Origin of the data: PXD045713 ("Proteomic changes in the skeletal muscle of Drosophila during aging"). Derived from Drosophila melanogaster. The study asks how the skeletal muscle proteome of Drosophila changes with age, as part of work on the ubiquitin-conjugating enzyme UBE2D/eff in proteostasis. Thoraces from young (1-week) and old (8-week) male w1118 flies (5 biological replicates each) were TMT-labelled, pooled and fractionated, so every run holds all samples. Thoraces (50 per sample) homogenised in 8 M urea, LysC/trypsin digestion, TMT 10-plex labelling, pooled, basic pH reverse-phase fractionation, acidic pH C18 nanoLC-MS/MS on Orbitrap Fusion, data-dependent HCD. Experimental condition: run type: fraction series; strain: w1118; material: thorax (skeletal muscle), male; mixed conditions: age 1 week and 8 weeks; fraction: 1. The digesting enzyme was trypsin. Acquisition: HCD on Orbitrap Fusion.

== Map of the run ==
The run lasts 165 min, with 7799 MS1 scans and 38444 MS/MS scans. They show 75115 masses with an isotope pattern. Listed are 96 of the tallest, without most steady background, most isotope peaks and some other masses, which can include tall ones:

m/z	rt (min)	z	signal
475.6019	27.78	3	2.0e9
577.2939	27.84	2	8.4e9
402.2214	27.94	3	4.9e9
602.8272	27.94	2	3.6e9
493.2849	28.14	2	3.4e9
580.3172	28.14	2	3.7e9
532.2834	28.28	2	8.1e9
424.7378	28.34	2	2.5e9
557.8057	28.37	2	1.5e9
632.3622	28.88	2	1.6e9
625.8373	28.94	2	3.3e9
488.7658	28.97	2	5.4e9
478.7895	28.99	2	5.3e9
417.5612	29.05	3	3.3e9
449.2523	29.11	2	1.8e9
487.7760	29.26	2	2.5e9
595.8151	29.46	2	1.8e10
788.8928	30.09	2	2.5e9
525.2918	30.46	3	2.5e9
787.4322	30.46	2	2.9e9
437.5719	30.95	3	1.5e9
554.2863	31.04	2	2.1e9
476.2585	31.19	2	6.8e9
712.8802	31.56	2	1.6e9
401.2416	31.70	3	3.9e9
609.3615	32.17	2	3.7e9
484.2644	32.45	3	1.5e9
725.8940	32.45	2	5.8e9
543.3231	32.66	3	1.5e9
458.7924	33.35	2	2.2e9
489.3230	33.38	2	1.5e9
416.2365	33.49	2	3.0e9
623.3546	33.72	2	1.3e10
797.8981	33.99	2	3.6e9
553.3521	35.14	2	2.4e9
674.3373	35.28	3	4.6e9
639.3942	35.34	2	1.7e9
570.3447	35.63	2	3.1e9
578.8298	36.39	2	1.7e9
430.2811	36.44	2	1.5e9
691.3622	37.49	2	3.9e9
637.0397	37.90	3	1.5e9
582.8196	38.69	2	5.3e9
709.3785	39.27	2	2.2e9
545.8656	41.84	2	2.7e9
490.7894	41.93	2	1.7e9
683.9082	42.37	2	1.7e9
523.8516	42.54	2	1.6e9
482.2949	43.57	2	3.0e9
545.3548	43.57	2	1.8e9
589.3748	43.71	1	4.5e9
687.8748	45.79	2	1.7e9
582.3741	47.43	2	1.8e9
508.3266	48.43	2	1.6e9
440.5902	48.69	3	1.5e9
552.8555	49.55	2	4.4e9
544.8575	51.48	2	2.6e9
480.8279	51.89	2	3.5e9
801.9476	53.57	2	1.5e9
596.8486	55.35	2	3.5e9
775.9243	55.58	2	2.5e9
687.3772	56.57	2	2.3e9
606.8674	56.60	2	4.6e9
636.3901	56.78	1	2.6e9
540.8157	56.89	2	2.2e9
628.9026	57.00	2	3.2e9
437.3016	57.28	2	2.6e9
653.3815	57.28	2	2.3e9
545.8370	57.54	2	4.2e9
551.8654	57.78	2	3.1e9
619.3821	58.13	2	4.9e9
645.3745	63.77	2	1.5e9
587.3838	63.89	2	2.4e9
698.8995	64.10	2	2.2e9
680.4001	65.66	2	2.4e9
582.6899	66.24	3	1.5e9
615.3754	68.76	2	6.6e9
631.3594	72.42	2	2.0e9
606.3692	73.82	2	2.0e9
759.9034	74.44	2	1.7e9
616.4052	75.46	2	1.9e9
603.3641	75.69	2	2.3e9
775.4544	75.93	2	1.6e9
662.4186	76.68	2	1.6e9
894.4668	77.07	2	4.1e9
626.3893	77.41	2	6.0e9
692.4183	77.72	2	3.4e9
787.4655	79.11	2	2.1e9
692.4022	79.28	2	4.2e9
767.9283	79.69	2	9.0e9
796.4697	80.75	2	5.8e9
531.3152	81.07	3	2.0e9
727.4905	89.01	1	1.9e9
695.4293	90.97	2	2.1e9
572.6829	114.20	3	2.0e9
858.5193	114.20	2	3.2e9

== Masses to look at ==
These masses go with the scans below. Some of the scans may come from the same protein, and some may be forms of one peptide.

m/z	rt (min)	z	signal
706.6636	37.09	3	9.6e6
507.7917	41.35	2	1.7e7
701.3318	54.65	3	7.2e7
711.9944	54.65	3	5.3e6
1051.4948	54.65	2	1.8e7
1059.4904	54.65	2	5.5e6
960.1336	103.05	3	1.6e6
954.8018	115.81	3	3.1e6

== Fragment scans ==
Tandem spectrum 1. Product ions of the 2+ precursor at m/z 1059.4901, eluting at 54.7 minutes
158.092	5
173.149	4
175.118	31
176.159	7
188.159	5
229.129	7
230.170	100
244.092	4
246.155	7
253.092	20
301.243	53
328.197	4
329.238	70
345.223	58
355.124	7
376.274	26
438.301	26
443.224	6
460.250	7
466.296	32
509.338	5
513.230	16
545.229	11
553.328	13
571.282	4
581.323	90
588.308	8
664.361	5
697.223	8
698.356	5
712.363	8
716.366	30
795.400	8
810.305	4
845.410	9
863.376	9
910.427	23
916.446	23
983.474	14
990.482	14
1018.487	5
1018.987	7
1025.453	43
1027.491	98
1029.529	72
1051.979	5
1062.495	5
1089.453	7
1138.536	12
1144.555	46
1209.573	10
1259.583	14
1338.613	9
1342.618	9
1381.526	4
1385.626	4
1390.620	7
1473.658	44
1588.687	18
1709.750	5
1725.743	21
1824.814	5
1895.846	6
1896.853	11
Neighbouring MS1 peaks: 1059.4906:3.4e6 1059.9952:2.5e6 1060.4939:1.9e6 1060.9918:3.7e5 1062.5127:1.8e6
ID: [TMT6plex]-VHDM[Oxidation]MDDIAEQQDVAR, uncertain, 60%; else [TMT6plex]-VHDMM[Oxidation]DDIAEQQDVAR, uncertain, 40%
The fragments leave the site open.
Protein: Charged multivesicular body protein 4 (shrb, Q8T0Q4)
Ions assigned for the first candidate:
* 158.09 = y1-NH3
* 175.12 = y1
* 229.13 = y2-NH3
* 230.17 = whole tag
* 244.09 = int(QD)
* 246.16 = y2
* 253.09 = int(HD)
* 301.24 = a1
* 328.20 = y3-NH3
* 329.24 = b1
* 345.22 = y3
* 438.30 = a2
* 443.22 = y4-NH3
* 460.25 = y4
* 466.30 = b2
* 553.33 = a3
* 571.28 = y5-NH3
* 581.32 = b3
* 588.31 = y5
* 664.36 = b4-CH4SO
* 698.36 = y6-H2O
* 716.37 = y6
* 795.40 = b5-CH4SO
* 845.41 = y7
* 910.43 = b6-CH4SO
* 916.45 = y8
* 1025.45 = b7-CH4SO
* 1027.49 = precursor-CH4SO++
* 1029.53 = y9
* 1089.45 = b7
* 1138.54 = b8-CH4SO
* 1144.56 = y10
* 1209.57 = b9-CH4SO
* 1259.58 = y11
* 1338.61 = b10-CH4SO
* 1390.62 = y12
* 1473.66 = y13-CH4SO
* 1588.69 = y14-CH4SO
* 1709.75 = b13-CH4SO
* 1725.74 = y15-CH4SO

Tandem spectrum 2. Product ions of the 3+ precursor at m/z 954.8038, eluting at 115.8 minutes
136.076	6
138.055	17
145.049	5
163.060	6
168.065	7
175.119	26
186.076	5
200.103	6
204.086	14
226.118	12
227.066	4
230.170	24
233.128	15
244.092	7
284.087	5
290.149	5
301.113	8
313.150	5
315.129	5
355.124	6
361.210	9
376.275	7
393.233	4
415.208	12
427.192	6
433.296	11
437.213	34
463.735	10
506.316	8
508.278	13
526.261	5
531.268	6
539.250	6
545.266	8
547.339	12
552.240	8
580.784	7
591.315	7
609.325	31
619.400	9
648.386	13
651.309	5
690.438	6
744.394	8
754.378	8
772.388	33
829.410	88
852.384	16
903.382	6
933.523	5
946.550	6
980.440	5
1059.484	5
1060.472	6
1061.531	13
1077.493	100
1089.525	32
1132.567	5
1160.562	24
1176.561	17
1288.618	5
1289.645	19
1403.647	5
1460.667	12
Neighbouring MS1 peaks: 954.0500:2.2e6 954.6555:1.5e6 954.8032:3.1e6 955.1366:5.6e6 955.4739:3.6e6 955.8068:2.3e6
ID: [TMT6plex]-MFTYGPYAQDGILVPQSNVDFDR, secure, 99%
Protein: UPF0585 protein CG18661 (CG18661, Q9VLF6)
Ions assigned:
* 136.08 = Y immonium
* 175.12 = y1
* 200.10 = int(AQ)
* 226.12 = int(PQ)
* 230.17 = whole tag
* 244.09 = int(QD)
* 290.15 = y2
* 301.11 = int(QDG)
* 313.15 = int(PQS)
* 315.13 = int(AQD)
* 361.21 = b1
* 427.19 = int(PQSN)
* 437.21 = y3
* 508.28 = b2
* 526.26 = int(PQSNV)
* 539.25 = y9++
* 552.24 = y4
* 591.32 = b3-H2O
* 609.33 = b3
* 651.31 = y5
* 744.39 = a4
* 754.38 = b4-H2O
* 772.39 = b4
* 829.41 = b5
* 852.38 = y7
* 980.44 = y8
* 1059.48 = y9-H2O
* 1060.47 = y9-NH3
* 1061.53 = a7
* 1077.49 = y9
* 1089.53 = b7
* 1132.57 = a8
* 1160.56 = b8
* 1176.56 = y10
* 1288.62 = b9
* 1289.65 = y11
* 1403.65 = b10
* 1460.67 = b11

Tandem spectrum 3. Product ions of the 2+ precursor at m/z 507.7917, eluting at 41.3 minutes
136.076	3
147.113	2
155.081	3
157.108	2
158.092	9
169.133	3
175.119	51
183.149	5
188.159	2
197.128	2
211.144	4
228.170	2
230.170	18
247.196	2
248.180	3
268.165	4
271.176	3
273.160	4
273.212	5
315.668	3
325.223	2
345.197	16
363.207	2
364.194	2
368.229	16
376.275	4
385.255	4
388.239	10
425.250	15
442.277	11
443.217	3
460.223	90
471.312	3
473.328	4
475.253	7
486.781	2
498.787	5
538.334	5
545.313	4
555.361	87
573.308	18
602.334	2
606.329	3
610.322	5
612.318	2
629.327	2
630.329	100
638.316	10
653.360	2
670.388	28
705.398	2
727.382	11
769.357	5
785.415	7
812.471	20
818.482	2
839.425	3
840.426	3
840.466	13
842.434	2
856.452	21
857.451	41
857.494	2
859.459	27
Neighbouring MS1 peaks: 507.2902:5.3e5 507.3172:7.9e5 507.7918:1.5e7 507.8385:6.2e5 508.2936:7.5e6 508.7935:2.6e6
ID: [TMT6plex]-DDIGPLR, secure, 99%
Protein: FI24221p1 (CG1628-RB, X4Z298)
Ions assigned:
* 155.08 = int(GP)
* 157.11 = y1-H2O
* 158.09 = y1-NH3
* 175.12 = y1
* 183.15 = int(PL-CO)
* 211.14 = int(PL)
* 230.17 = whole tag
* 268.17 = int(IGP)
* 271.18 = y2-NH3
* 345.20 = b1
* 368.23 = y3-NH3
* 385.26 = y3
* 425.25 = y4-NH3
* 442.28 = y4
* 460.22 = b2
* 498.79 = precursor-H2O++
* 538.33 = y5-NH3
* 545.31 = a3
* 555.36 = y5
* 573.31 = b3
* 602.33 = a4
* 612.32 = b4-H2O
* 630.33 = b4
* 653.36 = y6-NH3
* 670.39 = y6
* 727.38 = b5
* 812.47 = a6
* 840.47 = b6

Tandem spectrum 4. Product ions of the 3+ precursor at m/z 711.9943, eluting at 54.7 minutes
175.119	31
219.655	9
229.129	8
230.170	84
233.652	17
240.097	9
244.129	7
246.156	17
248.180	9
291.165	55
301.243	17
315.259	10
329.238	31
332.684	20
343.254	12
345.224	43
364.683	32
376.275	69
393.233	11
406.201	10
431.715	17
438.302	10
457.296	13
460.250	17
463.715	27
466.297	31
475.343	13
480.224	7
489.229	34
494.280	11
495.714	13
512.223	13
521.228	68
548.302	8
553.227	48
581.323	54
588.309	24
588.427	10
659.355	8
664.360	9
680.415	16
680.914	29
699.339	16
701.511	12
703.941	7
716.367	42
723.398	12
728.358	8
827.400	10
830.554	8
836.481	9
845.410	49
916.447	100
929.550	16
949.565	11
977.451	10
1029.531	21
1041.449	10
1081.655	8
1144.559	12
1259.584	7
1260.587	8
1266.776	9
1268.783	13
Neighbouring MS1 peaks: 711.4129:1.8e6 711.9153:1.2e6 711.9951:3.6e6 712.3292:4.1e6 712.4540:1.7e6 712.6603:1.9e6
ID: [TMT6plex]-VHDM[Oxidation]M[Oxidation]DDIAEQQDVAR, secure, 99%
Protein: Charged multivesicular body protein 4 (shrb, Q8T0Q4)
Ions assigned:
* 175.12 = y1
* 229.13 = y2-NH3
* 230.17 = whole tag
* 233.65 = b2++
* 246.16 = y2
* 291.17 = b3++
* 301.24 = a1
* 329.24 = b1
* 345.22 = y3
* 364.68 = b4++
* 438.30 = a2
* 460.25 = y4
* 466.30 = b2
* 495.71 = b6++
* 553.23 = b7++
* 581.32 = b3
* 588.31 = y5
* 664.36 = b4-CH4SO
* 699.34 = y6-NH3
* 716.37 = y6
* 728.36 = b4
* 827.40 = y7-H2O
* 845.41 = y7
* 916.45 = y8
* 1029.53 = y9
* 1041.45 = b7-CH4SO
* 1144.56 = y10
* 1259.58 = y11
* 1260.59 = y11 13C

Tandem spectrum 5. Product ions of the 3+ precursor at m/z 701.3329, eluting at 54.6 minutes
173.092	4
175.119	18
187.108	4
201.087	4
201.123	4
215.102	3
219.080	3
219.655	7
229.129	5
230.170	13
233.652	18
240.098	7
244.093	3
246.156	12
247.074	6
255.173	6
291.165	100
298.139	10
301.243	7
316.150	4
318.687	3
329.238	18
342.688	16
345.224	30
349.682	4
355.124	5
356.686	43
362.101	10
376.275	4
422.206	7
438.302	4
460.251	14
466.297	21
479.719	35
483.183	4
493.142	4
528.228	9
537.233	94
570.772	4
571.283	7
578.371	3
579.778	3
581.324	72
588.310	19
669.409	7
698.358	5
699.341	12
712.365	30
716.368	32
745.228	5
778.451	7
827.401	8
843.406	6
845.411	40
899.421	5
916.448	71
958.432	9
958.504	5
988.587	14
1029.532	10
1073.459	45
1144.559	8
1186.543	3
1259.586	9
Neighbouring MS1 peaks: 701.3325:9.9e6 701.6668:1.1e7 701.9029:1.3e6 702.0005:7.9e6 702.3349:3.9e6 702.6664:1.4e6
Against scan 4, the neutral mass is about 31.98 Da lighter. Shared peaks include scan 4's y4, y5, y6, y7, y8, y9, y10 and y11. Moved by the same mass, divided by the ion's charge: scan 4's b6++ to 479.72, b7++ to 537.23.
ID: [TMT6plex]-VHDMMDDIAEQQDVAR, secure, 99%
Protein: Charged multivesicular body protein 4 (shrb, Q8T0Q4)
Ions assigned:
* 173.09 = int(AE-CO)
* 175.12 = y1
* 187.11 = int(DV-CO)
* 201.09 = int(AE)
* 215.10 = int(DV)
* 219.08 = int(DM-CO)
* 229.13 = y2-NH3
* 230.17 = whole tag
* 233.65 = b2++
* 244.09 = int(QD)
* 246.16 = y2
* 247.07 = int(DM)
* 291.17 = b3++
* 301.24 = a1
* 329.24 = b1
* 345.22 = y3
* 349.68 = y6-H2O++
* 356.69 = b4++
* 362.10 = int(MDD)
* 422.21 = b5++
* 438.30 = a2
* 460.25 = y4
* 466.30 = b2
* 479.72 = b6++
* 493.14 = int(DMMD)
* 528.23 = b7-H2O++
* 537.23 = b7++
* 571.28 = y5-NH3
* 581.32 = b3
* 588.31 = y5
* 698.36 = y6-H2O
* 699.34 = y6-NH3
* 712.37 = b4
* 716.37 = y6
* 827.40 = y7-H2O
* 843.41 = b5
* 845.41 = y7
* 899.42 = y8-NH3
* 916.45 = y8
* 958.43 = b6
* 1029.53 = y9
* 1073.46 = b7
* 1144.56 = y10
* 1186.54 = b8
* 1259.59 = y11

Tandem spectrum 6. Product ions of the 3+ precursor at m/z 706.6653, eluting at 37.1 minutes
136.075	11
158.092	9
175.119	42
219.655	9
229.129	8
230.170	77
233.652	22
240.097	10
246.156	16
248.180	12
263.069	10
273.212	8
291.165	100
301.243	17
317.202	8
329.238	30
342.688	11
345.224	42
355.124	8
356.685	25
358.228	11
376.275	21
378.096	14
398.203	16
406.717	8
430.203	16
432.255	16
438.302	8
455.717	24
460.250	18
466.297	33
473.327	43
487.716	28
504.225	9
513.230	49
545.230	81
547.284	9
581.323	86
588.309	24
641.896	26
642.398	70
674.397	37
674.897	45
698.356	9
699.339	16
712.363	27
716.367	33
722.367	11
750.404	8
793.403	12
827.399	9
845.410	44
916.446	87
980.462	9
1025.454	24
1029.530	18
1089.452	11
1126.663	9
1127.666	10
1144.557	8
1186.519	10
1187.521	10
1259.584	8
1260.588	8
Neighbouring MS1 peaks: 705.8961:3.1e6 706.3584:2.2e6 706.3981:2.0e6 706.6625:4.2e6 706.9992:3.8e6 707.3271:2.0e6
Relative to scan 4, this peptide measures about 15.99 Da lighter. The peaks in common include that scan's y4, y5, y6, y7, y8, y9, y10 and y11. Moved by the same mass, divided by the ion's charge: that scan's b4 to 712.36, b4++ to 356.69, b6++ to 487.72, b7++ to 545.23.
ID: [TMT6plex]-VHDMM[Oxidation]DDIAEQQDVAR, secure, 99%
Protein: Charged multivesicular body protein 4 (shrb, Q8T0Q4)
Ions assigned:
* 158.09 = y1-NH3
* 175.12 = y1
* 229.13 = y2-NH3
* 230.17 = whole tag
* 233.65 = b2++
* 246.16 = y2
* 263.07 = int(M[Oxidation]D)
* 291.17 = b3++
* 301.24 = a1
* 329.24 = b1
* 345.22 = y3
* 356.69 = b4++
* 378.10 = int(M[Oxidation]DD)
* 430.20 = b5++
* 438.30 = a2
* 460.25 = y4
* 466.30 = b2
* 487.72 = b6++
* 545.23 = b7++
* 581.32 = b3
* 588.31 = y5
* 698.36 = y6-H2O
* 699.34 = y6-NH3
* 712.36 = b4
* 716.37 = y6
* 827.40 = y7-H2O
* 845.41 = y7
* 916.45 = y8
* 1025.45 = b7-CH4SO
* 1029.53 = y9
* 1089.45 = b7
* 1144.56 = y10
* 1259.58 = y11
* 1260.59 = y11 13C

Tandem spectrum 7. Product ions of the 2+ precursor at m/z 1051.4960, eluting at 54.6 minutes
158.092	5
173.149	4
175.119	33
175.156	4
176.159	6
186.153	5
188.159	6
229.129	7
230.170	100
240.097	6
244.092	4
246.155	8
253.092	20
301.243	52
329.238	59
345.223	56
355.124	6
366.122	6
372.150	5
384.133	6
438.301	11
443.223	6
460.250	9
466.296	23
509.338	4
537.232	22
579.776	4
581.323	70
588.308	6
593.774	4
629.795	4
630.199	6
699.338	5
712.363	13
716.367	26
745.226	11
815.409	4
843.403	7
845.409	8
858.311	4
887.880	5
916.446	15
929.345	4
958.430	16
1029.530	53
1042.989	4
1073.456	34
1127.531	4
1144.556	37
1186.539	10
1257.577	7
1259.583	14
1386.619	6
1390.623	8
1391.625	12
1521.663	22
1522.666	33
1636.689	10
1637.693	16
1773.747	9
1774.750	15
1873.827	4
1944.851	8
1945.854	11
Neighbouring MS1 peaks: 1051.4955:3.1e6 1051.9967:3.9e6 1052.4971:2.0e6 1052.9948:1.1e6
Same neutral mass as scan 5, at another charge and at about the same time. Shared peaks include that scan's y4, y5, y6, y7, y8, y9, y10 and y11.
ID: [TMT6plex]-VHDMMDDIAEQQDVAR, secure, 99%
Protein: Charged multivesicular body protein 4 (shrb, Q8T0Q4)
Ions assigned:
* 158.09 = y1-NH3
* 175.12 = y1
* 229.13 = y2-NH3
* 230.17 = whole tag
* 244.09 = int(QD)
* 246.16 = y2
* 253.09 = int(HD)
* 301.24 = a1
* 329.24 = b1
* 345.22 = y3
* 372.15 = int(QQD)
* 384.13 = int(HDM)
* 438.30 = a2
* 443.22 = y4-NH3
* 460.25 = y4
* 466.30 = b2
* 581.32 = b3
* 588.31 = y5
* 593.77 = b8++
* 699.34 = y6-NH3
* 712.36 = b4
* 716.37 = y6
* 815.41 = a5
* 843.40 = b5
* 845.41 = y7
* 916.45 = y8
* 958.43 = b6
* 1029.53 = y9
* 1042.99 = precursor-NH3++
* 1073.46 = b7
* 1127.53 = y10-NH3
* 1144.56 = y10
* 1186.54 = b8
* 1257.58 = b9
* 1259.58 = y11
* 1386.62 = b10
* 1390.62 = y12
* 1391.63 = y12 13C
* 1521.66 = y13
* 1522.67 = y13 13C
* 1636.69 = y14
* 1637.69 = y14 13C
* 1773.75 = y15
* 1774.75 = y15 13C

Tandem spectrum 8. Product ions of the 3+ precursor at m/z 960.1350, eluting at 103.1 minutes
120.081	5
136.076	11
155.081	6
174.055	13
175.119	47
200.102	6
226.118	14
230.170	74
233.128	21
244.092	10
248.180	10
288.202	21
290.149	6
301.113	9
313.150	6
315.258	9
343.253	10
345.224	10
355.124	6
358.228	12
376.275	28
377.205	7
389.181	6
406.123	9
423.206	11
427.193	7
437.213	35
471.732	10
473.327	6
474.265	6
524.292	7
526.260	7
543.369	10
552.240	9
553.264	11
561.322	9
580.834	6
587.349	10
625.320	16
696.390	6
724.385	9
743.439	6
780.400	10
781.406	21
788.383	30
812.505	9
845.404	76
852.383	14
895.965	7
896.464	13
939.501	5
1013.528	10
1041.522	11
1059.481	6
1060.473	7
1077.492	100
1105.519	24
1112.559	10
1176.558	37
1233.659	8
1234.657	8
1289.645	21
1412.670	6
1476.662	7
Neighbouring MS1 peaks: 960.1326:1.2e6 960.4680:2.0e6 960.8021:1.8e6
Relative to scan 2, the neutral mass is about 15.99 Da heavier. The peaks in common include that scan's y1, y2, y3, y4, y7, y9 and y11. Shifted by that mass: scan 2's b1 to 377.21, b3 to 625.32, b4 to 788.38, b5 to 845.40, b7 to 1105.52.
ID: [TMT6plex]-M[Oxidation]FTYGPYAQDGILVPQSNVDFDR, secure, 99%
Protein: UPF0585 protein CG18661 (CG18661, Q9VLF6)
Ions assigned:
* 120.08 = F immonium
* 136.08 = Y immonium
* 155.08 = int(GP)
* 175.12 = y1
* 200.10 = int(AQ)
* 226.12 = int(PQ)
* 230.17 = whole tag
* 244.09 = int(QD)
* 290.15 = y2
* 301.11 = int(QDG)
* 313.15 = int(PQS)
* 377.21 = b1
* 389.18 = int(GPYA)
* 427.19 = int(PQSN)
* 437.21 = y3
* 526.26 = int(PQSNV)
* 552.24 = y4
* 561.32 = b3-CH4SO
* 625.32 = b3
* 724.39 = b4-CH4SO
* 781.41 = b5-CH4SO
* 788.38 = b4
* 845.40 = b5
* 852.38 = y7
* 1041.52 = b7-CH4SO
* 1059.48 = y9-H2O
* 1060.47 = y9-NH3
* 1077.49 = y9
* 1105.52 = b7
* 1112.56 = b8-CH4SO
* 1176.56 = b8
* 1289.65 = y11
* 1412.67 = b11-CH4SO
* 1476.66 = b11

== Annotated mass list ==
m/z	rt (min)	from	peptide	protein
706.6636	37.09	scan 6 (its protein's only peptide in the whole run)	[TMT6plex]-VHDMM[Oxidation]DDIAEQQDVAR	shrb (rests on one peptide)
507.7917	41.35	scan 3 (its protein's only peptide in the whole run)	[TMT6plex]-DDIGPLR	FI24221p1 (X4Z298) (rests on one peptide)
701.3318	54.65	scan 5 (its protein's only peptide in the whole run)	[TMT6plex]-VHDMMDDIAEQQDVAR	shrb (rests on one peptide)
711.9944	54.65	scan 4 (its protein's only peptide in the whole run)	[TMT6plex]-VHDM[Oxidation]M[Oxidation]DDIAEQQDVAR	shrb (rests on one peptide)
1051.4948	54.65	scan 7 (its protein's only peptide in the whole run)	[TMT6plex]-VHDMMDDIAEQQDVAR	shrb (rests on one peptide)
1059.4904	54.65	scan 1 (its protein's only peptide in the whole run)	[TMT6plex]-VHDM[Oxidation]MDDIAEQQDVAR (site uncertain)	shrb (rests on one peptide)
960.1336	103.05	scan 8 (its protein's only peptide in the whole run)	[TMT6plex]-M[Oxidation]FTYGPYAQDGILVPQSNVDFDR	CG18661 (rests on one peptide)
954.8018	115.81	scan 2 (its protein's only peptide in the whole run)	[TMT6plex]-MFTYGPYAQDGILVPQSNVDFDR	CG18661 (rests on one peptide)